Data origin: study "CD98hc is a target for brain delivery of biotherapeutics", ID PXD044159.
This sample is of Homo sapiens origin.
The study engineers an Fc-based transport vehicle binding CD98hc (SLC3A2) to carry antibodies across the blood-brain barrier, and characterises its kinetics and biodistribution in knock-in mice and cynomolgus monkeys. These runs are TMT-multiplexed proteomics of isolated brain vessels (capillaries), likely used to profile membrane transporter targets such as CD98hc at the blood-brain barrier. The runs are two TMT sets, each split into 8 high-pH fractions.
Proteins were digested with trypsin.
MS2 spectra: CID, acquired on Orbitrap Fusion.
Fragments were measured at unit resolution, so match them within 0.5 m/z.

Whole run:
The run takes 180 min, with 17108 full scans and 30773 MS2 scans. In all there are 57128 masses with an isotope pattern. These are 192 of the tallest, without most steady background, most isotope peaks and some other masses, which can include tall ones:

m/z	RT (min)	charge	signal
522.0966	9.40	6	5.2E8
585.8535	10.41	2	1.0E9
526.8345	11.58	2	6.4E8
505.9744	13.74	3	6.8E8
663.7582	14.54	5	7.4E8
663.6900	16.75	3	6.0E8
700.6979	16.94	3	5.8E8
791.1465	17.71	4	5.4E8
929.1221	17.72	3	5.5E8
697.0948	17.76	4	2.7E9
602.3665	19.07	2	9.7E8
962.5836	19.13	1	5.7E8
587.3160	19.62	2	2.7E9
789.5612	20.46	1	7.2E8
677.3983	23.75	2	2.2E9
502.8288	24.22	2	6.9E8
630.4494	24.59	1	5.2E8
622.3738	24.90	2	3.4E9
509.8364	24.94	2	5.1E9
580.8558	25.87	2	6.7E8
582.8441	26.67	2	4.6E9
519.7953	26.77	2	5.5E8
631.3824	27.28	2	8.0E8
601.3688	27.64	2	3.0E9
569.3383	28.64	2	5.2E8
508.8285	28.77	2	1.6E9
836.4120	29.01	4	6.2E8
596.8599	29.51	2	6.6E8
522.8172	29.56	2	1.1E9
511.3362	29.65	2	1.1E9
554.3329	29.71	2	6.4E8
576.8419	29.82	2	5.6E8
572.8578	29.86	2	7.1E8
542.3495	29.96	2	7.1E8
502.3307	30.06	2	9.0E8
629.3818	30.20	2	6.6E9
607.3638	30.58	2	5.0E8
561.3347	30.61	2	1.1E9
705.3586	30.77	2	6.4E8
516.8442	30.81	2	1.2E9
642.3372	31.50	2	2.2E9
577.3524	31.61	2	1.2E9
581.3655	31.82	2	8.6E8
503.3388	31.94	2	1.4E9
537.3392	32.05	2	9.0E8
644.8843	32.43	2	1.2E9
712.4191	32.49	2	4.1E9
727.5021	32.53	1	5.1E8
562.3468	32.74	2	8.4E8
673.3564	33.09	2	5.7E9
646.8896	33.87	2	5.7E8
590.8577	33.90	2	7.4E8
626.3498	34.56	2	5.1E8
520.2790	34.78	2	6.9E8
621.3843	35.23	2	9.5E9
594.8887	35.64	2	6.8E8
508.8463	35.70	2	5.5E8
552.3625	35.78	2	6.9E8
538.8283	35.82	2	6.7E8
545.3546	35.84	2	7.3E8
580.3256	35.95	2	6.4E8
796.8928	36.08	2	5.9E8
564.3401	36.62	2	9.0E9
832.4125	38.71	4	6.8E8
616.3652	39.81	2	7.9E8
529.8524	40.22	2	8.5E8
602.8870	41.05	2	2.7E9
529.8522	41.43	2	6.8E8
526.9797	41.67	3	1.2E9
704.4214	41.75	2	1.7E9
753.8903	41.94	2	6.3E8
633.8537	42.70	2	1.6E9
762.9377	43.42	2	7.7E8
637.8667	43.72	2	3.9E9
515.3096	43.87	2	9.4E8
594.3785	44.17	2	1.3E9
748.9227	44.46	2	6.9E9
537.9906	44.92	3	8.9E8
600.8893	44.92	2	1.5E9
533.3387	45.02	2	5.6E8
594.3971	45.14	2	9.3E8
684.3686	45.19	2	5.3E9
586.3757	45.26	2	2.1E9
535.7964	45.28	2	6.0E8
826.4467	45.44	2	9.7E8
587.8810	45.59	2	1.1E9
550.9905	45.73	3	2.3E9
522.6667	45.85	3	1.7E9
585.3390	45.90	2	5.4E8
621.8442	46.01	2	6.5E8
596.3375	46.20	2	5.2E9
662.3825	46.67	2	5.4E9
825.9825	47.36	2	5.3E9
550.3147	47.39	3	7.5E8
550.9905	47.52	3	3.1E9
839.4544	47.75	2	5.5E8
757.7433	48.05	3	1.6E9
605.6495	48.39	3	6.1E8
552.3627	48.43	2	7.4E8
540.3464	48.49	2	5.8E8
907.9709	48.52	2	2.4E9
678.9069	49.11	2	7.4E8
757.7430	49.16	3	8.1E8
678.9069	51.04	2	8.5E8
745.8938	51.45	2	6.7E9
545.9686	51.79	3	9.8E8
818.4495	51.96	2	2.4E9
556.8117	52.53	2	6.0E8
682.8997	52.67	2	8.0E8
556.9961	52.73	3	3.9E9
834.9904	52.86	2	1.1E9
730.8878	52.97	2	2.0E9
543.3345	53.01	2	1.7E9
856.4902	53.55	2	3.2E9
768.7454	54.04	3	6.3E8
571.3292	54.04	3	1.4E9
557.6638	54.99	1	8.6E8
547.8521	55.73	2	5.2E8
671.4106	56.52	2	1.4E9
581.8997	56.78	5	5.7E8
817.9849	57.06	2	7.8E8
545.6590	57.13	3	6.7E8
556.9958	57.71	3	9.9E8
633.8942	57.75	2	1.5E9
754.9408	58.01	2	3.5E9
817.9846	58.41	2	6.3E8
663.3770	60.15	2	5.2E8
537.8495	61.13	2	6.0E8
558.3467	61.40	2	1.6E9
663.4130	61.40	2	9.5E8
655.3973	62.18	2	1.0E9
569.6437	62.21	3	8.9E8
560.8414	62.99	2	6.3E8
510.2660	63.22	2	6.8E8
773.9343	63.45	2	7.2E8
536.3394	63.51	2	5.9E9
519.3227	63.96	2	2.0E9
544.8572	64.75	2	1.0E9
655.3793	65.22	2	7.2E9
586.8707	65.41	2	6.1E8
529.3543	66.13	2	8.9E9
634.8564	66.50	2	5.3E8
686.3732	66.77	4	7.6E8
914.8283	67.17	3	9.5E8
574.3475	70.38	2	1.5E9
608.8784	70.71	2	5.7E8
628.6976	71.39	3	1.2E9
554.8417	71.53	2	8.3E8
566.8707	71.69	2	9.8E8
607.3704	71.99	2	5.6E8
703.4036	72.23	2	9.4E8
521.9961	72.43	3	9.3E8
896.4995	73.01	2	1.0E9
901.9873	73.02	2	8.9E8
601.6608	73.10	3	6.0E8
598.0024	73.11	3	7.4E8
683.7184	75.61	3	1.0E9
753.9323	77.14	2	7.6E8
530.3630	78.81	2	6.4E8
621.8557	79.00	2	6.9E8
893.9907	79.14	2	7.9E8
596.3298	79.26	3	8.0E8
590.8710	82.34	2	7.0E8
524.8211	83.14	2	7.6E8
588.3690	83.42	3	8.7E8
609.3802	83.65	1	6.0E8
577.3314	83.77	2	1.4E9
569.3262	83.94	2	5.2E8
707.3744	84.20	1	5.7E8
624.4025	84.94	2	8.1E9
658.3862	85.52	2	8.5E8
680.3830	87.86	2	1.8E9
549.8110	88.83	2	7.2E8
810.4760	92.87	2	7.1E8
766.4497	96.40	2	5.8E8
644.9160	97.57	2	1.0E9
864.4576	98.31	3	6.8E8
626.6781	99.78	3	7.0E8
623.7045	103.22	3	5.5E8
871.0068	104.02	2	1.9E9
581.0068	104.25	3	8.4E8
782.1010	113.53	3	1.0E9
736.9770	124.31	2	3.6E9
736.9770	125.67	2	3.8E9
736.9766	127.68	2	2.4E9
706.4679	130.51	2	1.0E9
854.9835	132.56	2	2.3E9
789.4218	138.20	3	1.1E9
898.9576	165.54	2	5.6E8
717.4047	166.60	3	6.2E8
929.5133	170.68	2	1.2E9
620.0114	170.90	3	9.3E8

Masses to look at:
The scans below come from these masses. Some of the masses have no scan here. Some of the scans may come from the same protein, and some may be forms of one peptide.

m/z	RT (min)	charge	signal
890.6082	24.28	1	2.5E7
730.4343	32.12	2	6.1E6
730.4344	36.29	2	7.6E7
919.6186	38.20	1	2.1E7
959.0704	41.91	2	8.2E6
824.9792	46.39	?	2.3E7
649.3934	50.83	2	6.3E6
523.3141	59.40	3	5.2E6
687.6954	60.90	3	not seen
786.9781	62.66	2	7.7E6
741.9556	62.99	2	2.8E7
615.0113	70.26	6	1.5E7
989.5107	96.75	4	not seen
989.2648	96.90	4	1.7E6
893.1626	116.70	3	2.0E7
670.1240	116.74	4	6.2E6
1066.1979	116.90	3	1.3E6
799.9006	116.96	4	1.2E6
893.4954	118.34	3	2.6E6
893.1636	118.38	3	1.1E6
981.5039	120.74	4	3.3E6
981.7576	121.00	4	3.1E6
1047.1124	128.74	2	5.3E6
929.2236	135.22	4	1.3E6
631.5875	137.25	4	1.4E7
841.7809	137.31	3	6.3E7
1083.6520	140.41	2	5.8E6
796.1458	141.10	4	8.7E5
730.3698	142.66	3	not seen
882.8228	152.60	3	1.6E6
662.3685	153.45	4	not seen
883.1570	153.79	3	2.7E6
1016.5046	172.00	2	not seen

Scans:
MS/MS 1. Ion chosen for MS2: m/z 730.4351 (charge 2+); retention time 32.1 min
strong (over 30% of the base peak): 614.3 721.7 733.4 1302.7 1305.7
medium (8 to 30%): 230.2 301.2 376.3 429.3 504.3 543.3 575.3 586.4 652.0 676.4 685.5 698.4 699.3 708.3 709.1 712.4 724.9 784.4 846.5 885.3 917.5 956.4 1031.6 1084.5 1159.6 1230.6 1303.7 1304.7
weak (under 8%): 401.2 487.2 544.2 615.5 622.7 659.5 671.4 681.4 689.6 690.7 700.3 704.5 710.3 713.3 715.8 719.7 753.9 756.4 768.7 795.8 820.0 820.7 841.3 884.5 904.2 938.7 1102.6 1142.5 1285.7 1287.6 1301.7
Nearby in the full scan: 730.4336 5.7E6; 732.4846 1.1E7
Peak assignments: 376.3 [y1] | 504.3 [y2] | 575.3 [y3] | 676.4 [y4] | 733.4 [y5] | 846.5 [y6] | 917.5 [y7] | 1031.6 [y8] | 1159.6 [y9] | 301.2 [b1] | 429.3 [b2] | 543.3 [b3] | 614.3 [b4] | 784.4 [b6] | 885.3 [b7] | 956.4 [b8] | 1084.5 [b9] | 487.2 [y2-NH3] | 659.5 [y4-NH3] | 1142.5 [y9-NH3] | 401.2 [a2] | 586.4 [a4] | 756.4 [a6] | 721.7 [p-H2O^2] | 544.2 [b3 isotope]
Peptide: (+229.16)-AQNALGTAQK(+229.16) - very strong, 99%
Protein: Basement membrane-specific heparan sulfate proteoglycan core protein (HSPG2, P98160)

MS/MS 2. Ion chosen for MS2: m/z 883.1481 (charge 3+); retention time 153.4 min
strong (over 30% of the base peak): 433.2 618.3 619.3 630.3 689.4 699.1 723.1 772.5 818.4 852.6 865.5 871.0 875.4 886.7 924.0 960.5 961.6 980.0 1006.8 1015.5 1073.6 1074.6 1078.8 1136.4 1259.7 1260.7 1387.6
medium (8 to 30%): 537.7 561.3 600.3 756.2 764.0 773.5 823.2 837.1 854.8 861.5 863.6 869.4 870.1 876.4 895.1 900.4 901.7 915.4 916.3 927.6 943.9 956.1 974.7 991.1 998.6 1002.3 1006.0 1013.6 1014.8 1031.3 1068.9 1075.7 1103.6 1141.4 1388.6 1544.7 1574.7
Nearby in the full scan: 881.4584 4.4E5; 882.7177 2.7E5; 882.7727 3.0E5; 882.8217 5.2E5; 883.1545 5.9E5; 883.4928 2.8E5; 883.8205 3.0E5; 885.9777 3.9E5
Peak assignments: 433.2 [y2] | 561.3 [y3] | 618.3 [y4] | 689.4 [y5] | 818.4 [y6] | 875.4 [y7] | 1103.6 [y9] | 630.3 [y11^2] | 1574.7 [y13] | 960.5 [b8] | 1073.6 [b9] | 1544.7 [b13] | 915.4 [b16^2] | 980.0 [b17^2] | 1015.5 [b18^2] | 1136.4 [b21^2] | 600.3 [y4-H2O] | 764.0 [b13-H2O^2] | 1259.7 [b10 or y11] | 619.3 [y4 isotope] | 876.4 [y7 isotope] | 961.6 [b8 isotope] | 1074.6 [b9 isotope]
Peptide: (+229.16)-TSTASGLLLWQ(+0.98)GVEVGEAGQGK(+229.16) - very weak, 25%
Protein: Basement membrane-specific heparan sulfate proteoglycan core protein (HSPG2, P98160), if the peptide is right

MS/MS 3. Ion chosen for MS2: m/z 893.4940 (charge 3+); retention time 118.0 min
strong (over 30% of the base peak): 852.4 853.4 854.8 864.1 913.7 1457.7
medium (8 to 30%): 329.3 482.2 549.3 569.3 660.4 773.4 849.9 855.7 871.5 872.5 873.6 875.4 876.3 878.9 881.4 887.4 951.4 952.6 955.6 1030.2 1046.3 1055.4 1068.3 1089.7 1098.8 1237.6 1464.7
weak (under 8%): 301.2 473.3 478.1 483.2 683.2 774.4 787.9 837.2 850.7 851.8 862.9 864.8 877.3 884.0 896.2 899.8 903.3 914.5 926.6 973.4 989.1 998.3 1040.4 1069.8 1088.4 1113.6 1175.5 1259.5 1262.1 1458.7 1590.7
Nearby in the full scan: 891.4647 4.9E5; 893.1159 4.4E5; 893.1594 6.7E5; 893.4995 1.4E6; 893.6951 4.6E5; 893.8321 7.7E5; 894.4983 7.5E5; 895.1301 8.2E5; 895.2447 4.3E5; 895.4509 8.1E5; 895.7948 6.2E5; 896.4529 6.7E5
Peak assignments: 482.2 [y4] | 569.3 [y5] | 852.4 [y8] | 951.4 [y9] | 1175.5 [y11] | 903.3 [y18^2] | 660.4 [b4] | 773.4 [b5] | 872.5 [b6] | 973.4 [b7] | 864.1 [b15^2] | 913.7 [b16^2] | 1055.4 [b19^2] | 1098.8 [b20^2] | 955.6 [b7-H2O] | 854.8 [b15-H2O^2] | 1046.3 [b19-H2O^2] | 1089.7 [b20-H2O^2] | 887.4 [p-H2O^3] | 853.4 [y8 isotope] | 873.6 [b6 isotope] | 952.6 [y9 isotope]
Peptide: (+229.16)-ETSLIVTIQGSGSSHVPSVSPPIR as its M+1 isotope - strong, 90%
Protein: Basement membrane-specific heparan sulfate proteoglycan core protein (HSPG2, P98160)

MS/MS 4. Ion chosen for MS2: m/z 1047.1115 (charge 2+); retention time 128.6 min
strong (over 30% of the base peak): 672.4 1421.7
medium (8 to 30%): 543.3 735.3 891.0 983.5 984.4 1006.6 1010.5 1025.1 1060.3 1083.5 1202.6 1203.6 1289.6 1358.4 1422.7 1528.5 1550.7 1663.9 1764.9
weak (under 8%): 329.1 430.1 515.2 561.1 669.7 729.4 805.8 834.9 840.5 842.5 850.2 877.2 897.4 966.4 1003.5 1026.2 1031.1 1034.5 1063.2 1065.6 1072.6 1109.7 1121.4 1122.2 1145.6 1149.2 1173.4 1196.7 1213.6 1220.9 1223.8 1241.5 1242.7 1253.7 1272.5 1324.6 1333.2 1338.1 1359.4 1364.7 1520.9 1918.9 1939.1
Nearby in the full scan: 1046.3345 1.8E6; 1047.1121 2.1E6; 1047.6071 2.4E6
Peak assignments: 729.4 [y7] | 842.5 [y8] | 1010.5 [y10] | 1109.7 [y11] | 1196.7 [y12] | 1253.7 [y13] | 1324.6 [y14] | 1421.7 [y15] | 1550.7 [y16] | 1663.9 [y17] | 1764.9 [y18] | 329.1 [b1] | 430.1 [b2] | 543.3 [b3] | 840.5 [b6] | 897.4 [b7] | 984.4 [b8] | 1083.5 [b9] | 1364.7 [b12] | 1520.9 [b14] | 1918.9 [b18] | 966.4 [b8-H2O] | 1065.6 [b9-H2O] | 515.2 [a3] | 672.4 [y6 or b4] | 1422.7 [y15 isotope]
Peptide: (+229.16)-VTIEPAGSVPALGVTPTVR - very strong, 99%
Protein: Basement membrane-specific heparan sulfate proteoglycan core protein (HSPG2, P98160)

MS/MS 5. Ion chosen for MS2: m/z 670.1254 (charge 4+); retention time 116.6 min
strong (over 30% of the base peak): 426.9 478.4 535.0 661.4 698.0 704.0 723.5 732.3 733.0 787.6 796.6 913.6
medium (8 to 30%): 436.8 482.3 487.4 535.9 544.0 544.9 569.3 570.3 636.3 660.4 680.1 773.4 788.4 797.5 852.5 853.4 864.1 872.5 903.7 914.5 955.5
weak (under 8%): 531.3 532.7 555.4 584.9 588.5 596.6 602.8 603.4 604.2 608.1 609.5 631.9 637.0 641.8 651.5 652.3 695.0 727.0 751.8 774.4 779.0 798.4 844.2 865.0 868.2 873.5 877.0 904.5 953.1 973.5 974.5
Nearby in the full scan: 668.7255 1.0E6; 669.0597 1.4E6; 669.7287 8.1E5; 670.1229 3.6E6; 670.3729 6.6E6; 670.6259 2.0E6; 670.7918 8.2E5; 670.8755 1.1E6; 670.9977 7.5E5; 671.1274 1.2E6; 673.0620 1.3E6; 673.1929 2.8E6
Peak assignments: 482.3 [y4] | 569.3 [y5] | 852.5 [y8] | 426.9 [y8^2] | 631.9 [y12^2] | 704.0 [y14^2] | 732.3 [y15^2] | 796.6 [y16^2] | 903.7 [y18^2] | 773.4 [b5] | 872.5 [b6] | 973.5 [b7] | 487.4 [b7^2] | 864.1 [b15^2] | 913.6 [b16^2] | 955.5 [b7-H2O] | 660.4 [b4 or y13^2] | 774.4 [b5 isotope] | 853.4 [y8 isotope] | 873.5 [b6 isotope] | 974.5 [b7 isotope]
Peptide: (+229.16)-ETSLIVTIQGSGSSHVPSVSPPIR - very strong, 99%
Protein: Basement membrane-specific heparan sulfate proteoglycan core protein (HSPG2, P98160)

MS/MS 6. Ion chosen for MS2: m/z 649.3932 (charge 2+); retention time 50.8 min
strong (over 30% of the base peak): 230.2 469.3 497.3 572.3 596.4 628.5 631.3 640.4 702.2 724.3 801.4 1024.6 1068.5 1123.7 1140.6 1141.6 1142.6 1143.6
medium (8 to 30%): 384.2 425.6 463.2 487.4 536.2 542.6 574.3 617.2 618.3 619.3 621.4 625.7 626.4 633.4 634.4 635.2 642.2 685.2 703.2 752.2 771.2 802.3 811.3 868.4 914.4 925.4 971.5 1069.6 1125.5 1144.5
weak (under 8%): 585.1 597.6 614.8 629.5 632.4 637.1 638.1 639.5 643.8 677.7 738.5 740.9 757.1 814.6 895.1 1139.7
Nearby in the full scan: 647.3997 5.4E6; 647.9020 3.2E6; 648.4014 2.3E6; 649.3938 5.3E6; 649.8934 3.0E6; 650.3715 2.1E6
Peak assignments: 487.4 [y5] | 574.3 [y6] | 702.2 [y7] | 801.4 [y8] | 914.4 [y9] | 971.5 [y10] | 384.2 [b2] | 497.3 [b3] | 596.4 [b4] | 724.3 [b5] | 811.3 [b6] | 868.4 [b7] | 925.4 [b8] | 1024.6 [b9] | 1123.7 [b10] | 469.3 [a3] | 640.4 [p-H2O^2] | 703.2 [y7 isotope] | 802.3 [y8 isotope]
Peptide: (+229.16)-PGIVQSGGVVR - very strong, 99%
Protein: Basement membrane-specific heparan sulfate proteoglycan core protein (HSPG2, P98160)

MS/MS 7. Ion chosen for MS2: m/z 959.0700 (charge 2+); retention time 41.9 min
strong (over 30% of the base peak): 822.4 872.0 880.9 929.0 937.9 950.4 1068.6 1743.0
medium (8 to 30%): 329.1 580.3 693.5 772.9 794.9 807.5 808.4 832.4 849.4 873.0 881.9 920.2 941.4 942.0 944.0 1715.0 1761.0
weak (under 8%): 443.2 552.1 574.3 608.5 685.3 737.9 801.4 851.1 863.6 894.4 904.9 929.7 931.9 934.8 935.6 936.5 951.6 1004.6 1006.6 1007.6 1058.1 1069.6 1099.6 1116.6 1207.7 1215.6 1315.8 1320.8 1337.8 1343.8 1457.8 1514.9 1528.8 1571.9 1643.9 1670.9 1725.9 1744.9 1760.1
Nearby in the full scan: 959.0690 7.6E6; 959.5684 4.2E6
Compared with scan 6, this peptide measures about 619.35 Da heavier. The peaks in common include that scan's y6 and y8. Shifted by that mass: scan 6's b3 to 1116.6 (b9 here), b4 to 1215.6 (b10 here), b5 to 1343.8 (b11 here), b9 to 1643.9 (b15 here), b10 to 1743.0 (b16 here).
Peak assignments: 574.3 [y6] | 801.4 [y8] | 1068.6 [y11] | 1337.8 [y13] | 737.9 [y14^2] | 794.9 [y16^2] | 329.1 [b1] | 443.2 [b3] | 580.3 [b4] | 693.5 [b5] | 849.4 [b6] | 1116.6 [b9] | 1215.6 [b10] | 1343.8 [b11] | 772.9 [b14^2] | 1643.9 [b15] | 822.4 [b15^2] | 1743.0 [b16] | 872.0 [b16^2] | 685.3 [y7-NH3] | 1207.7 [y12-NH3] | 1320.8 [y13-NH3] | 1457.8 [y14-NH3] | 1514.9 [y15-NH3] | 1571.9 [y16-NH3] | 832.4 [b6-NH3] | 1099.6 [b9-NH3] | 1725.9 [b16-NH3] | 1315.8 [a11] | 1715.0 [a16] | 950.4 [p-H2O^2] | 1069.6 [y11 isotope]
Peptide: (+229.16)-VGGHLRPGIVQSGGVVR - very strong, 99%
Protein: Basement membrane-specific heparan sulfate proteoglycan core protein (HSPG2, P98160)

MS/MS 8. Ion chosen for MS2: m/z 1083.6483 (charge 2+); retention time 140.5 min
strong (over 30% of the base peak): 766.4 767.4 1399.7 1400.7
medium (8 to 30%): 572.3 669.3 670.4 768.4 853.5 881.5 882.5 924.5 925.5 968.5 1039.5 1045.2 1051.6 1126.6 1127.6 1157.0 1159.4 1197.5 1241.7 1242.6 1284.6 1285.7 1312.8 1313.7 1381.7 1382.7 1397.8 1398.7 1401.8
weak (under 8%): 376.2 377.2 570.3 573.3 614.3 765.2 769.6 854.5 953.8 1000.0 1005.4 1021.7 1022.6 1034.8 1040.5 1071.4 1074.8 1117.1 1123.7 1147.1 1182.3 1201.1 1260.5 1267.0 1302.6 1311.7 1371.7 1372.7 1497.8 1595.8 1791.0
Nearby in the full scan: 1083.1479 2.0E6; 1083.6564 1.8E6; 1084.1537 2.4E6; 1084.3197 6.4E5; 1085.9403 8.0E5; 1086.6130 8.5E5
Peak assignments: 376.2 [y1] | 572.3 [y3] | 669.3 [y4] | 766.4 [y5] | 853.5 [y6] | 924.5 [y7] | 1039.5 [y8] | 1126.6 [y9] | 1197.5 [y10] | 1284.6 [y11] | 1397.8 [y12] | 1595.8 [y14] | 670.4 [b4] | 882.5 [b6] | 1127.6 [b9] | 1242.6 [b10] | 1313.7 [b11] | 1400.7 [b12] | 1497.8 [b13] | 1791.0 [b16] | 1021.7 [y8-H2O] | 1372.7 [a12] | 1074.8 [p-H2O^2] | 573.3 [y3 isotope] | 1285.7 [y11 isotope] | 1401.8 [b12 isotope]
Peptide: (+229.16)-IQ(+0.98)VVVLSASDASPPPVK(+229.16) - weak, 45% or (+229.16)-IQVVVLSASDASPPPVK(+229.16) as its M+1 isotope - very weak, 15%
Protein: Basement membrane-specific heparan sulfate proteoglycan core protein (HSPG2, P98160), if the peptide is right

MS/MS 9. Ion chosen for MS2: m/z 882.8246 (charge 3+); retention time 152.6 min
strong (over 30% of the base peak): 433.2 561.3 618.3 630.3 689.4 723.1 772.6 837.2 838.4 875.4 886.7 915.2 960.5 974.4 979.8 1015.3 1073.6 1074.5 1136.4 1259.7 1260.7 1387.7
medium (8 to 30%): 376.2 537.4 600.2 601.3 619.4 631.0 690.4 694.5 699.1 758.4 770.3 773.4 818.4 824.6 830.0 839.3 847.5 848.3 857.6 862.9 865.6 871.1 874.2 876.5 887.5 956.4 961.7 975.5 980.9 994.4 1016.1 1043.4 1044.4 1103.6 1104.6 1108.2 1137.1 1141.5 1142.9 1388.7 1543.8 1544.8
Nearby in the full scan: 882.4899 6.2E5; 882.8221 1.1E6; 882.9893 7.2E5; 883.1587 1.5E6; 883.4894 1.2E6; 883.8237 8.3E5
Peak assignments: 376.2 [y1] | 433.2 [y2] | 561.3 [y3] | 618.3 [y4] | 689.4 [y5] | 818.4 [y6] | 875.4 [y7] | 974.4 [y8] | 1103.6 [y9] | 630.3 [y11^2] | 847.5 [b7] | 960.5 [b8] | 1073.6 [b9] | 537.4 [b9^2] | 723.1 [b12^2] | 1543.8 [b13] | 772.6 [b13^2] | 837.2 [b14^2] | 886.7 [b15^2] | 915.2 [b16^2] | 979.8 [b17^2] | 1015.3 [b18^2] | 1043.4 [b19^2] | 1136.4 [b21^2] | 600.2 [y4-H2O] | 694.5 [y12^2 or b11^2] | 1259.7 [b10 or y11] | 1387.7 [b11 or y12] | 619.4 [y4 isotope] | 690.4 [y5 isotope] | 848.3 [b7 isotope] | 876.5 [y7 isotope] | 961.7 [b8 isotope] | 975.5 [y8 isotope] | 1074.5 [b9 isotope] | 1104.6 [y9 isotope] | 1544.8 [b13 isotope]
Peptide: (+229.16)-TSTASGLLLWQGVEVGEAGQGK(+229.16) - very strong, 99%
Protein: Basement membrane-specific heparan sulfate proteoglycan core protein (HSPG2, P98160)

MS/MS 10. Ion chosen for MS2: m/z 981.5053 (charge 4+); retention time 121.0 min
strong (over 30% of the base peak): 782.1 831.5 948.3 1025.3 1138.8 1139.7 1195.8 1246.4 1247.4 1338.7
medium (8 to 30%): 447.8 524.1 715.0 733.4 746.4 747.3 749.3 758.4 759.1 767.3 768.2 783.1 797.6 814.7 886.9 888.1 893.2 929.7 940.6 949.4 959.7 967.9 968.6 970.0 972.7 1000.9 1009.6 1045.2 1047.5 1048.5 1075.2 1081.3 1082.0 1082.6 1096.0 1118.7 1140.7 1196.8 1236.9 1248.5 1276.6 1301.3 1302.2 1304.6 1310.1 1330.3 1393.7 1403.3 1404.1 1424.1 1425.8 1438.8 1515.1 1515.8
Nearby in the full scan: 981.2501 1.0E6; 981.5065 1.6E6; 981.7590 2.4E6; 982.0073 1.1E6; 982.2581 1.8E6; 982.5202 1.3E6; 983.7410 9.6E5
Peak assignments: 746.4 [y11^2] | 782.1 [y12^2] | 888.1 [y14^2] | 967.9 [y15^2] | 1025.3 [y16^2] | 1082.0 [y17^2] | 1138.8 [y18^2] | 1195.8 [y19^2] | 797.6 [y19^3] | 1246.4 [y20^2] | 1310.1 [y21^2] | 1338.7 [y22^2] | 1403.3 [y23^2] | 1438.8 [y24^2] | 959.7 [y24^3] | 733.4 [b5] | 948.3 [b7] | 1047.5 [b8] | 1118.7 [b9] | 1247.4 [b10] | 1304.6 [b11] | 1075.2 [b18^2] | 1276.6 [a11] | 831.5 [y13^2 or y20^3] | 949.4 [b7 isotope] | 1048.5 [b8 isotope] | 1248.5 [b10 isotope]
Peptide: (+229.16)-IESSSSQVAEGQTLDLNC(+57.02)LVAGQAHAQVTWHK(+229.16) - very strong, 99%
Protein: Basement membrane-specific heparan sulfate proteoglycan core protein (HSPG2, P98160)

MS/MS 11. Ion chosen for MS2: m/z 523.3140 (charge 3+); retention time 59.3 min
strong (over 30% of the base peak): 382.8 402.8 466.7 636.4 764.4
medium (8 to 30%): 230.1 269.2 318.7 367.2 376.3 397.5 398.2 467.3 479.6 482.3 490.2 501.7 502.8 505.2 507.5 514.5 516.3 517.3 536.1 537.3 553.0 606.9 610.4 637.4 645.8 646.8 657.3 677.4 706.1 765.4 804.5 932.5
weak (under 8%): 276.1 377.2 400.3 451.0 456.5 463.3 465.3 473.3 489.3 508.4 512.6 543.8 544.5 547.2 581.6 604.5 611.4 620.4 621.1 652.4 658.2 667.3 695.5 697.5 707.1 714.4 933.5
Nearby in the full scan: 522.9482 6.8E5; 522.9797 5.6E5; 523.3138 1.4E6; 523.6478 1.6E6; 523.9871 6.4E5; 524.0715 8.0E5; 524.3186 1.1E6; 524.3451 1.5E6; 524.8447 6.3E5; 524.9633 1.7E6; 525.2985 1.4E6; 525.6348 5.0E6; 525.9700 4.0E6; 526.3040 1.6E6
Peak assignments: 482.3 [y4] | 610.4 [y6] | 667.3 [y7] | 764.4 [y8] | 382.8 [y8^2] | 932.5 [y10] | 466.7 [y10^2] | 516.3 [y11^2] | 400.3 [b2] | 537.3 [b3] | 269.2 [b3^2] | 636.4 [b4] | 318.7 [b4^2] | 804.5 [b6] | 402.8 [b6^2] | 543.8 [b10^2] | 697.5 [b13^2] | 465.3 [y4-NH3] | 367.2 [y3-H2O or b5^2] | 517.3 [p-H2O^3] | 611.4 [y6 isotope] | 637.4 [b4 isotope] | 765.4 [y8 isotope] | 933.5 [y10 isotope]
Peptide: (+229.16)-AVHVPAPGGAPPIR - very strong, 99%
Protein: Basement membrane-specific heparan sulfate proteoglycan core protein (HSPG2, P98160)

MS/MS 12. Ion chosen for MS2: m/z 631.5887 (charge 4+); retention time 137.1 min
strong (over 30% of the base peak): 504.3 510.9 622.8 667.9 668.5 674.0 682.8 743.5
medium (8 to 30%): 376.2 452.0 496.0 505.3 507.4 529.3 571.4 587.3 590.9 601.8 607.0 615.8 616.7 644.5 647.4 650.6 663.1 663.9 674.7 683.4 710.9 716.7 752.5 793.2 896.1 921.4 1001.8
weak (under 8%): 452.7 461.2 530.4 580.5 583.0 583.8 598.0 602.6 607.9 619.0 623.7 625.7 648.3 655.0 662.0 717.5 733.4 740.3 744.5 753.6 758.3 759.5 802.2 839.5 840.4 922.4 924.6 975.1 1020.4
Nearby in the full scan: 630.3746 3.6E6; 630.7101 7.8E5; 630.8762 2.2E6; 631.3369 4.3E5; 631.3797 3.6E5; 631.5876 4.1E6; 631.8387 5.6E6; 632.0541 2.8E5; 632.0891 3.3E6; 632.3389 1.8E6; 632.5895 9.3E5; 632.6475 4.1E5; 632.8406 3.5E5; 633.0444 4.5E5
Compared with scan 1, the neutral mass is about 1063.47 Da heavier. Shared peaks include that scan's y1, y2 and y5.
Peak assignments: 376.2 [y1] | 504.3 [y2] | 733.4 [y5] | 615.8 [y10^2] | 752.5 [y12^2] | 802.2 [y13^2] | 529.3 [b3] | 758.3 [b6] | 921.4 [b7] | 1020.4 [b8] | 510.9 [b8^2] | 647.4 [b10^2] | 682.8 [b11^2] | 839.5 [b14^2] | 896.1 [b15^2] | 924.6 [b16^2] | 975.1 [b17^2] | 607.0 [y10-H2O^2] | 743.5 [y12-H2O^2] | 740.3 [b6-H2O] | 674.0 [b11-H2O^2] | 505.3 [y2 isotope] | 530.4 [b3 isotope] | 922.4 [b7 isotope]
Peptide: (+229.16)-PSDAGTYVC(+57.02)LAQNALGTAQK(+229.16) - strong, 90%
Protein: Basement membrane-specific heparan sulfate proteoglycan core protein (HSPG2, P98160)

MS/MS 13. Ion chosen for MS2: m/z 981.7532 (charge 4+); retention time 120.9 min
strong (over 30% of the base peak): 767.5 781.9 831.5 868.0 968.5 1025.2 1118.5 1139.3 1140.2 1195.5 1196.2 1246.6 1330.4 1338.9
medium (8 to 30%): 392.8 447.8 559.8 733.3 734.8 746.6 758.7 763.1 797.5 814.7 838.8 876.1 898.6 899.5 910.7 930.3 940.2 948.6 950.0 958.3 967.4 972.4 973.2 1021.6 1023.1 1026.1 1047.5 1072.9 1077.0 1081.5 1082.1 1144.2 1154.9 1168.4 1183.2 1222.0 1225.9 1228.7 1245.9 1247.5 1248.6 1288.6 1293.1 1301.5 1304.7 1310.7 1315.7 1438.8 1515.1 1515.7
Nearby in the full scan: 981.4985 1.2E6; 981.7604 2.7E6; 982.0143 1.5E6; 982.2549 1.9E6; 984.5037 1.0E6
Compared with scan 10, the neutral mass is about 0.99 Da heavier. Recurring here: scan 10's b11, y11^2, y12^2, y16^2, y17^2, y19^2, y20^2 and y22^2.
Peak assignments: 746.6 [y11^2] | 781.9 [y12^2] | 1025.2 [y16^2] | 1082.1 [y17^2] | 1139.3 [y18^2] | 1196.2 [y19^2] | 1246.6 [y20^2] | 1310.7 [y21^2] | 1338.9 [y22^2] | 733.3 [b5] | 1047.5 [b8] | 1118.5 [b9] | 1304.7 [b11] | 767.5 [b13^2] | 1245.9 [b22^2] | 1081.5 [y7-NH3] | 1288.6 [y9-H2O] | 1515.7 [b13-H2O] | 831.5 [y20^3 or y13^2]
Peptide: (+229.16)-IESSSSQVAEGQTLDLN(+0.98)C(+57.02)LVAGQAHAQVTWHK(+229.16) - moderate, 80%
Protein: Basement membrane-specific heparan sulfate proteoglycan core protein (HSPG2, P98160), if the peptide is right

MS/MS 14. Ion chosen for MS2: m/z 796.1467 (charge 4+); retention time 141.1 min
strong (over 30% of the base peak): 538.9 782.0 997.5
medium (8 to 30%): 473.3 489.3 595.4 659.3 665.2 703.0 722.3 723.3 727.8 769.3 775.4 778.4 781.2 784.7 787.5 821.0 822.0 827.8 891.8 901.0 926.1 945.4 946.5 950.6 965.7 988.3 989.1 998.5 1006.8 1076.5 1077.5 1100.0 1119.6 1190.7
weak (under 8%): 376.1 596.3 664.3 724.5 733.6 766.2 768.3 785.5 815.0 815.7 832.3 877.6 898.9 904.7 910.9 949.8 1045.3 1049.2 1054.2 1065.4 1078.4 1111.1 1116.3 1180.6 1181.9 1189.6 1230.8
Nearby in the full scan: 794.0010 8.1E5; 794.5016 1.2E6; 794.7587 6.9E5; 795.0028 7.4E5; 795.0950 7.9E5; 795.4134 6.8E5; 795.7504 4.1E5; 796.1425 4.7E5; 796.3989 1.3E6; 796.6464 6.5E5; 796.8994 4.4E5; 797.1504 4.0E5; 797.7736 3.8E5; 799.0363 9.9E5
Peak assignments: 722.3 [y6] | 703.0 [y19^3] | 827.8 [y22^3] | 832.3 [b5] | 945.4 [b6] | 1076.5 [b7] | 538.9 [b7^2] | 1189.6 [b8] | 815.0 [b12^2] | 1049.2 [b17^2] | 1100.0 [b18^2] | 1230.8 [b20^2] | 768.3 [y14-H2O^2] | 665.2 [y18^3 or y12^2] | 946.5 [b6 isotope] | 1077.5 [b7 isotope]
Peptide: (+229.16)-LEN(+0.98)NMLMLPSVRPQDAGTYVC(+57.02)TATNR - weak, 45% or (+229.16)-LENN(+0.98)MLMLPSVRPQDAGTYVC(+57.02)TATNR - weak, 40%
Protein: Basement membrane-specific heparan sulfate proteoglycan core protein (HSPG2, P98160)

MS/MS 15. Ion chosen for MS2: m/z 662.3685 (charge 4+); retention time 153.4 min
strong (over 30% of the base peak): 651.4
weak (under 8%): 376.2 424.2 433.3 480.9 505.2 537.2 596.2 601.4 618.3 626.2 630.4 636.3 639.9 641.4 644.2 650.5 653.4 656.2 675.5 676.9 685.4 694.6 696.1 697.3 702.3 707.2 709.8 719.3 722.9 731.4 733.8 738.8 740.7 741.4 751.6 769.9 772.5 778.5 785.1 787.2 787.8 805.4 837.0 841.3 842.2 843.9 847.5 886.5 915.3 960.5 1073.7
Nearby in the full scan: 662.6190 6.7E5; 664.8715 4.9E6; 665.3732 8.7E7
The same neutral mass as scan 9, at another charge. Recurring here: that scan's b12^2, b15^2, y1 and y2.
Peak assignments: 376.2 [y1] | 433.3 [y2] | 843.9 [y14^2] | 722.9 [b12^2] | 886.5 [b15^2]
Peptide: (+229.16)-TSTASGLLLWQGVEVGEAGQGK(+229.16) - strong, 90%
Protein: Basement membrane-specific heparan sulfate proteoglycan core protein (HSPG2, P98160)

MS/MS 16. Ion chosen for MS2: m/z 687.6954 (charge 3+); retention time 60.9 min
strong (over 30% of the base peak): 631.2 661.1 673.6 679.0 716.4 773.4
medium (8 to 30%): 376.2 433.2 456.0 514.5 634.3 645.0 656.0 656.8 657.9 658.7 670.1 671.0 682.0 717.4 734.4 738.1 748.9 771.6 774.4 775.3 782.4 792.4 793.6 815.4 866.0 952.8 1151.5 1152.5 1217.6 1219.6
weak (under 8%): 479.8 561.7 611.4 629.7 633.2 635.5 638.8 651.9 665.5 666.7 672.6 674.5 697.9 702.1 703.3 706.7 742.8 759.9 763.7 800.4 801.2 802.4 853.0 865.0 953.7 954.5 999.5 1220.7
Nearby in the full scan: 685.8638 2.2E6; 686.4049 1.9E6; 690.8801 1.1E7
Peak assignments: 376.2 [y1] | 433.2 [y2] | 716.4 [y4] | 773.4 [y5] | 792.4 [b5] | 1151.5 [b8] | 645.0 [b9^2] | 673.6 [b10^2] | 682.0 [p-H2O^3]
Peptide: (+229.16)-QGTYIC(+57.02)QAHGPWGK(+229.16) - very strong, 99%
Protein: Basement membrane-specific heparan sulfate proteoglycan core protein (HSPG2, P98160)

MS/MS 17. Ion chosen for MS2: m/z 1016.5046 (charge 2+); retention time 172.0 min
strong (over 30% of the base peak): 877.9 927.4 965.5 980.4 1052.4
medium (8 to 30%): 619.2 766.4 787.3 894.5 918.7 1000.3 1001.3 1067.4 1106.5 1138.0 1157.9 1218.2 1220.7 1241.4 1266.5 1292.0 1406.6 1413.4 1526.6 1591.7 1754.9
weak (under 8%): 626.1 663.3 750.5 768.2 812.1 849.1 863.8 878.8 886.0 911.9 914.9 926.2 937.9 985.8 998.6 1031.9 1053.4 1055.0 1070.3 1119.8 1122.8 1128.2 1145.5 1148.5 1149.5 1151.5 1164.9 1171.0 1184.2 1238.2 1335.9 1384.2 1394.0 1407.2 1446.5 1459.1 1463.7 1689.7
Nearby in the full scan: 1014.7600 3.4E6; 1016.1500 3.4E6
Peak assignments: 626.1 [y5] | 812.1 [y7] | 980.4 [y9] | 1067.4 [y10] | 1266.5 [y12] | 1413.4 [y13] | 1526.6 [y14] | 1689.7 [y15] | 619.2 [b3] | 766.4 [b4] | 894.5 [b5] | 965.5 [b6] | 1052.4 [b7] | 1149.5 [b8] | 1220.7 [b9] | 1406.6 [b11] | 1463.7 [b12] | 1591.7 [b13] | 1754.9 [b14] | 1446.5 [b12-NH3] | 1053.4 [b7 isotope]
Peptide: (+229.16)-LYIFQASPADAGQYVC(+57.02) - very strong, 99%
Protein: Basement membrane-specific heparan sulfate proteoglycan core protein (HSPG2, P98160)

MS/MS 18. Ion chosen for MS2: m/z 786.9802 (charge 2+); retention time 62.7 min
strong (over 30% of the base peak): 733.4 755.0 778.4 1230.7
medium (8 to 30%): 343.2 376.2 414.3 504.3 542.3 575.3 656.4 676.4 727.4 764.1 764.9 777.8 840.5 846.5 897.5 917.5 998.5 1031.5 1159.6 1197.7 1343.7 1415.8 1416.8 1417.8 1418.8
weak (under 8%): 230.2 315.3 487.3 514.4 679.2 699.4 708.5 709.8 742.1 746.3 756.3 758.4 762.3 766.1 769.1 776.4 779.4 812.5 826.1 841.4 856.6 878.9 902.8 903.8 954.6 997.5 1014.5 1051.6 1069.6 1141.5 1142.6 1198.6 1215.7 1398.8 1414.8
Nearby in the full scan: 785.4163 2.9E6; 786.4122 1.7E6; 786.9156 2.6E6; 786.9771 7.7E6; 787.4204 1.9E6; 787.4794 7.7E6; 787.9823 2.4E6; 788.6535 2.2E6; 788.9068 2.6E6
Compared with scan 1, this peptide measures about 113.09 Da heavier. Shared peaks include scan 1's y2, y3, y4, y5, y6, y7, y8 and y9. Moved by the same mass: that scan's b1 to 414.3 (b2 here), b2 to 542.3 (b3 here), b3 to 656.4 (b4 here), b4 to 727.4 (b5 here), b6 to 897.5 (b7 here).
Peak assignments: 376.2 [y1] | 504.3 [y2] | 575.3 [y3] | 676.4 [y4] | 733.4 [y5] | 846.5 [y6] | 917.5 [y7] | 1031.5 [y8] | 1159.6 [y9] | 1230.7 [y10] | 343.2 [b1] | 414.3 [b2] | 542.3 [b3] | 656.4 [b4] | 727.4 [b5] | 840.5 [b6] | 897.5 [b7] | 998.5 [b8] | 1069.6 [b9] | 1197.7 [b10] | 487.3 [y2-NH3] | 1014.5 [y8-NH3] | 1141.5 [y9-H2O] | 1142.6 [y9-NH3] | 1051.6 [b9-H2O] | 315.3 [a1] | 514.4 [a3] | 699.4 [a5] | 812.5 [a6] | 777.8 [p-H2O^2] | 841.4 [b6 isotope] | 1198.6 [b10 isotope]
Peptide: (+229.16)-LAQNALGTAQK(+229.16) - very strong, 99%
Protein: Basement membrane-specific heparan sulfate proteoglycan core protein (HSPG2, P98160)

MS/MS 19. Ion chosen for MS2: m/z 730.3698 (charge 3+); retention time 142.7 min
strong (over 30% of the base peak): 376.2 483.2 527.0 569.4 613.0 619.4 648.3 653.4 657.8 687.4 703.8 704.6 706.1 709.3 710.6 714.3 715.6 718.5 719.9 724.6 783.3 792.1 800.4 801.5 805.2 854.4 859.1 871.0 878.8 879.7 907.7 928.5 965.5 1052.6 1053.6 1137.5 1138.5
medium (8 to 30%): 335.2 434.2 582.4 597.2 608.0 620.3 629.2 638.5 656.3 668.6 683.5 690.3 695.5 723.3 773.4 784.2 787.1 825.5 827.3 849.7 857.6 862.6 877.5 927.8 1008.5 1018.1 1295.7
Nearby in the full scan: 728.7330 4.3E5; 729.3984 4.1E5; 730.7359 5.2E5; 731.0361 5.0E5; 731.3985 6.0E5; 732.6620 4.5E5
Against scan 17, this peptide measures about 157.09 Da heavier. Recurring here: scan 17's b3, b6 and b7. Moved by the same mass: scan 17's y5 to 783.3 (y6 here), y9 to 1137.5 (y10 here).
Peak assignments: 335.2 [y2] | 434.2 [y3] | 597.2 [y4] | 783.3 [y6] | 854.4 [y7] | 1137.5 [y10] | 569.4 [y10^2] | 613.0 [y11^2] | 1295.7 [y12] | 648.3 [y12^2] | 619.4 [b3] | 965.5 [b6] | 1052.6 [b7] | 668.6 [b10^2] | 878.8 [b14^2] | 928.5 [b15^2] | 1008.5 [b16^2] | 877.5 [b5-NH3] | 723.3 [b12-H2O^2] | 724.6 [p-H2O^3] | 784.2 [y6 isotope] | 1138.5 [y10 isotope]
Peptide: (+229.16)-LYIFQASPADAGQ(+0.98)YVC(+57.02)R - very strong, 98%
Protein: Basement membrane-specific heparan sulfate proteoglycan core protein (HSPG2, P98160)

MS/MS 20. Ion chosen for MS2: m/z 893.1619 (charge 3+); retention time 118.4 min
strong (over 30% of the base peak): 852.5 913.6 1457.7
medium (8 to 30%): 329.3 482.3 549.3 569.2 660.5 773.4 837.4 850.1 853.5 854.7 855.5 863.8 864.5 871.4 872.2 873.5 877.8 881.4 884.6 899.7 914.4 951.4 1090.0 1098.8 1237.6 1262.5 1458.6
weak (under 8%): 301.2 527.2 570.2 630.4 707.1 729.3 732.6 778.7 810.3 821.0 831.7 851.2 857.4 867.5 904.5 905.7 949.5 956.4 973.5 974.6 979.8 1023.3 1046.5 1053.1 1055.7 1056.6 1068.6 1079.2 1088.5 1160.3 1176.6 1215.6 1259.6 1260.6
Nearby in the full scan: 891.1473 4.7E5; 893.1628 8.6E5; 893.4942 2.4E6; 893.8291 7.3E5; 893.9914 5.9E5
The same neutral mass as scan 5, at another charge, but 2 min later. The peaks in common include scan 5's b5, b7, b15^2, b16^2, y4, y5, y8 and y15^2.
Peak assignments: 482.3 [y4] | 569.2 [y5] | 852.5 [y8] | 951.4 [y9] | 1088.5 [y10] | 1262.5 [y12] | 660.5 [y13^2] | 732.6 [y15^2] | 1160.3 [y23^2] | 773.4 [b5] | 973.5 [b7] | 863.8 [b15^2] | 913.6 [b16^2] | 1098.8 [b20^2] | 1068.6 [b8-H2O] | 904.5 [b16-H2O^2] | 1090.0 [b20-NH3^2 or b20-H2O^2] | 570.2 [y5 isotope] | 853.5 [y8 isotope]
Peptide: (+229.16)-ETSLIVTIQGSGSSHVPSVSPPIR - very strong, 99%
Protein: Basement membrane-specific heparan sulfate proteoglycan core protein (HSPG2, P98160)

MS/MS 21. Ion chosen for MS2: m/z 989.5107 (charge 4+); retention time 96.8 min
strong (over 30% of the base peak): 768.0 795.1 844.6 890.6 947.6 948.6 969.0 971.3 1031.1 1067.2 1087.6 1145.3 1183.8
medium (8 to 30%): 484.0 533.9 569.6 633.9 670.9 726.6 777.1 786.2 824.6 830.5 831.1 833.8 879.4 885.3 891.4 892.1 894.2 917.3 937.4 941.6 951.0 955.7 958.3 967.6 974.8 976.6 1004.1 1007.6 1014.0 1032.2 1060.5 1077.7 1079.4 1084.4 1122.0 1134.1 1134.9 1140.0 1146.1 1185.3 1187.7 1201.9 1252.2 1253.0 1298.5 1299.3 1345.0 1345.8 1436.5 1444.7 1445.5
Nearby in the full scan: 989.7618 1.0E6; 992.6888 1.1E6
Peak assignments: 795.1 [y12^2] | 844.6 [y13^2] | 894.2 [y14^2] | 1031.1 [y16^2] | 1087.6 [y17^2] | 1145.3 [y18^2] | 1201.9 [y19^2] | 1345.0 [y22^2] | 1444.7 [y24^2] | 830.5 [b6] | 967.6 [b7] | 533.9 [b8^2] | 633.9 [b10^2] | 726.6 [b12^2] | 777.1 [b13^2] | 833.8 [b14^2] | 947.6 [b16^2] | 1084.4 [b18^2] | 1134.1 [b19^2] | 1183.8 [b20^2]
Peptide: (+229.16)-IEPSSSHVAEGQTLDLNC(+57.02)VVPGQAHAQVTWHK(+229.16) as its M+1 isotope - strong, 85%
Protein: Basement membrane-specific heparan sulfate proteoglycan core protein (HSPG2, P98160)

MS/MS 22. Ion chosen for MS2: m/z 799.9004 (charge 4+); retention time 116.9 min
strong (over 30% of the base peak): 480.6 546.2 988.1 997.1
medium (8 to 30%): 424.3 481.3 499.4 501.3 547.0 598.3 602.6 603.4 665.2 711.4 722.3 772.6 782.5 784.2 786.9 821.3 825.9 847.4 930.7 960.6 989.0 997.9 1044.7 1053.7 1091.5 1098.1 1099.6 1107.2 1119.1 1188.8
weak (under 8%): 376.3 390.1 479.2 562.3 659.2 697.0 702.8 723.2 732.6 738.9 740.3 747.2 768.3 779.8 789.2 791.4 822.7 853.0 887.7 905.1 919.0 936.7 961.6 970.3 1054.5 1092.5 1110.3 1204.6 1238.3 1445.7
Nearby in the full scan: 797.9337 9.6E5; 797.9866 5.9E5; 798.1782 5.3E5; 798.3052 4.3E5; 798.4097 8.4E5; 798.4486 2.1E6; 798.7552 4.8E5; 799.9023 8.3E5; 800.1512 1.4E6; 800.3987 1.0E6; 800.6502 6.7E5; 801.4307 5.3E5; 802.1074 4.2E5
Peak assignments: 390.1 [y3] | 562.3 [y5] | 722.3 [y6] | 821.3 [y7] | 905.1 [y16^2] | 997.1 [y18^2] | 1053.7 [y19^2] | 702.8 [y19^3] | 1119.1 [y20^2] | 784.2 [y21^3] | 847.4 [b5] | 424.3 [b5^2] | 960.6 [b6] | 1091.5 [b7] | 546.2 [b7^2] | 1204.6 [b8] | 822.7 [b12^2] | 1107.2 [b18^2] | 1188.8 [b19^2] | 1238.3 [b20^2] | 988.1 [y18-H2O^2] | 1044.7 [y19-H2O^2] | 1098.1 [b18-H2O^2] | 1445.7 [b24-H2O^2] | 665.2 [y18^3 or y12^2] | 723.2 [y6 isotope] | 961.6 [b6 isotope] | 1092.5 [b7 isotope]
Peptide: (+229.16)-LENNM(+15.99)LMLPSVRPQDAGTYVC(+57.02)TATNR - strong, 90%
Protein: Basement membrane-specific heparan sulfate proteoglycan core protein (HSPG2, P98160)

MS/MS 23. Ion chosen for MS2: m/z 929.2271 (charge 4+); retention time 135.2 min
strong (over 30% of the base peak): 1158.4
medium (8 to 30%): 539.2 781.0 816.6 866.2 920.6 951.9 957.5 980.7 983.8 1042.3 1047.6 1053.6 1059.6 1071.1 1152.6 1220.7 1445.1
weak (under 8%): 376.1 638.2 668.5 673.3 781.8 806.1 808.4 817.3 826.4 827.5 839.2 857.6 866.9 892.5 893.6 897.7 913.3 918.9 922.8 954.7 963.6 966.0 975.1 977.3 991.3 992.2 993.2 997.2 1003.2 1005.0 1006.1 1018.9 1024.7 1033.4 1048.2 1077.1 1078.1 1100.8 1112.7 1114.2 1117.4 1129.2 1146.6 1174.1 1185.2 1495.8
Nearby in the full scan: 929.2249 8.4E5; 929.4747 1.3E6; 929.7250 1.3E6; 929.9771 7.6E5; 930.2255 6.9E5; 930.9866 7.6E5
Peak assignments: 376.1 [y1] | 539.2 [y2] | 826.4 [y4] | 781.0 [y11^2] | 816.6 [y12^2] | 866.2 [y13^2] | 1059.6 [y16^2] | 980.7 [y24^3] | 1047.6 [y26^3] | 1071.1 [y27^3] | 1158.4 [y30^3] | 1042.3 [b20^2] | 1185.2 [b23^2] | 1220.7 [b24^2] | 1445.1 [b28^2] | 808.4 [y4-H2O] | 983.8 [b19-H2O^2 or b19-NH3^2]
Peptide: IESSSASLANGHTLDLNC(+57.02)LVASQAPHTITWYK(+229.16) - very strong, 99%
Protein: Basement membrane-specific heparan sulfate proteoglycan core protein (HSPG2, P98160)

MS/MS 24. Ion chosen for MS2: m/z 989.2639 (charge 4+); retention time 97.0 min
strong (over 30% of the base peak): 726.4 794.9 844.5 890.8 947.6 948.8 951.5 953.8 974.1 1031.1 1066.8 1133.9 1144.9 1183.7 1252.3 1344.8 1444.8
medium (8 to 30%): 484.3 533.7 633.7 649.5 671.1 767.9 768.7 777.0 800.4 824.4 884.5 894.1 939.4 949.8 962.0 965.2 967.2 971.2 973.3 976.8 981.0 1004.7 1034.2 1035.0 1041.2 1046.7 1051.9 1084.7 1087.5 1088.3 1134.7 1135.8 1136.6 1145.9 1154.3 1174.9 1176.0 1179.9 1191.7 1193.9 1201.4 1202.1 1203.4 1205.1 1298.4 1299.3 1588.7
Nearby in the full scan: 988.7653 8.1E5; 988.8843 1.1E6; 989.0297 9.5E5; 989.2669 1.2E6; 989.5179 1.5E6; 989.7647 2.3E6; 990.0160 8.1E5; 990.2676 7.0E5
Peak assignments: 800.4 [y4] | 1588.7 [y12] | 794.9 [y12^2] | 844.5 [y13^2] | 894.1 [y14^2] | 974.1 [y15^2] | 1031.1 [y16^2] | 1087.5 [y17^2] | 1144.9 [y18^2] | 1252.3 [y20^2] | 1344.8 [y22^2] | 1444.8 [y24^2] | 484.3 [b7^2] | 1066.8 [b8] | 726.4 [b12^2] | 777.0 [b13^2] | 947.6 [b16^2] | 1004.7 [b17^2] | 1084.7 [b18^2] | 1133.9 [b19^2] | 1183.7 [b20^2] | 976.8 [b26^3] | 1193.9 [b31^3]
Peptide: (+229.16)-IEPSSSHVAEGQTLDLNC(+57.02)VVPGQAHAQVTWHK(+229.16) - very strong, 99%
Protein: Basement membrane-specific heparan sulfate proteoglycan core protein (HSPG2, P98160)

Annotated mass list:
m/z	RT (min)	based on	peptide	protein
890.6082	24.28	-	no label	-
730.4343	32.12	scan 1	(+229.16)-AQNALGTAQK(+229.16)	HSPG2
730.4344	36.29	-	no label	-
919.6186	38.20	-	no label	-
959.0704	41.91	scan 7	(+229.16)-VGGHLRPGIVQSGGVVR	HSPG2
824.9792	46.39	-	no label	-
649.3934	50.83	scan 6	(+229.16)-PGIVQSGGVVR	HSPG2
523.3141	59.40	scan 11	(+229.16)-AVHVPAPGGAPPIR	HSPG2
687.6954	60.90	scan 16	(+229.16)-QGTYIC(+57.02)QAHGPWGK(+229.16)	HSPG2
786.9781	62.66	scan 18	(+229.16)-LAQNALGTAQK(+229.16)	HSPG2
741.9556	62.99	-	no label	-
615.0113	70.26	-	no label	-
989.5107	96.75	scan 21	(+229.16)-IEPSSSHVAEGQTLDLNC(+57.02)VVPGQAHAQVTWHK(+229.16) as its M+1 isotope	HSPG2
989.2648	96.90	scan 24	(+229.16)-IEPSSSHVAEGQTLDLNC(+57.02)VVPGQAHAQVTWHK(+229.16)	HSPG2
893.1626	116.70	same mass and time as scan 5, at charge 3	(+229.16)-ETSLIVTIQGSGSSHVPSVSPPIR	HSPG2
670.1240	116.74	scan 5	(+229.16)-ETSLIVTIQGSGSSHVPSVSPPIR	HSPG2
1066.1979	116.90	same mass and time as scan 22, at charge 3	(+229.16)-LENNM(+15.99)LMLPSVRPQDAGTYVC(+57.02)TATNR	HSPG2
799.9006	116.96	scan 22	(+229.16)-LENNM(+15.99)LMLPSVRPQDAGTYVC(+57.02)TATNR	HSPG2
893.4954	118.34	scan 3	(+229.16)-ETSLIVTIQGSGSSHVPSVSPPIR as its M+1 isotope	HSPG2
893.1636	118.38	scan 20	(+229.16)-ETSLIVTIQGSGSSHVPSVSPPIR	HSPG2
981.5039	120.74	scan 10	(+229.16)-IESSSSQVAEGQTLDLNC(+57.02)LVAGQAHAQVTWHK(+229.16)	HSPG2
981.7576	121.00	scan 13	(+229.16)-IESSSSQVAEGQTLDLN(+0.98)C(+57.02)LVAGQAHAQVTWHK(+229.16) (uncertain)	HSPG2, if the peptide is right
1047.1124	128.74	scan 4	(+229.16)-VTIEPAGSVPALGVTPTVR	HSPG2
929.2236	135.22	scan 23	IESSSASLANGHTLDLNC(+57.02)LVASQAPHTITWYK(+229.16)	HSPG2
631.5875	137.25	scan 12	(+229.16)-PSDAGTYVC(+57.02)LAQNALGTAQK(+229.16)	HSPG2
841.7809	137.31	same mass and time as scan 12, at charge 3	(+229.16)-PSDAGTYVC(+57.02)LAQNALGTAQK(+229.16)	HSPG2
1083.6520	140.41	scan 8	(+229.16)-IQ(+0.98)VVVLSASDASPPPVK(+229.16) (only a guess)	HSPG2, if the peptide is right
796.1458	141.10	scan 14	(+229.16)-LEN(+0.98)NMLMLPSVRPQDAGTYVC(+57.02)TATNR (site uncertain)	HSPG2
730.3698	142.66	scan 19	(+229.16)-LYIFQASPADAGQ(+0.98)YVC(+57.02)R	HSPG2
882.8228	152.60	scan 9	(+229.16)-TSTASGLLLWQGVEVGEAGQGK(+229.16)	HSPG2
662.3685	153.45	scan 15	(+229.16)-TSTASGLLLWQGVEVGEAGQGK(+229.16)	HSPG2
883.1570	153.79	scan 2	(+229.16)-TSTASGLLLWQ(+0.98)GVEVGEAGQGK(+229.16) (only a guess)	HSPG2, if the peptide is right
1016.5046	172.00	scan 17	(+229.16)-LYIFQASPADAGQYVC(+57.02)	HSPG2

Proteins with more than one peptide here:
- Scans 1, 3, 4, 5, 6, 7, 9, 10, 11, 12, 14, 15, 16, 17, 18, 19, 20, 21, 22, 23 and 24: 16 peptides of Basement membrane-specific heparan sulfate proteoglycan core protein (HSPG2, P98160). These scans cover residues 2156-2187, 2296-2312, 2422-2472, 2538-2569, 2610-2633, 2817-2830, 3177-3196, 3461-3474, 3525-3541, 3621-3646 and 4236-4257 of its 4391 residues. Scans 2, 8 and 13 may belong here too.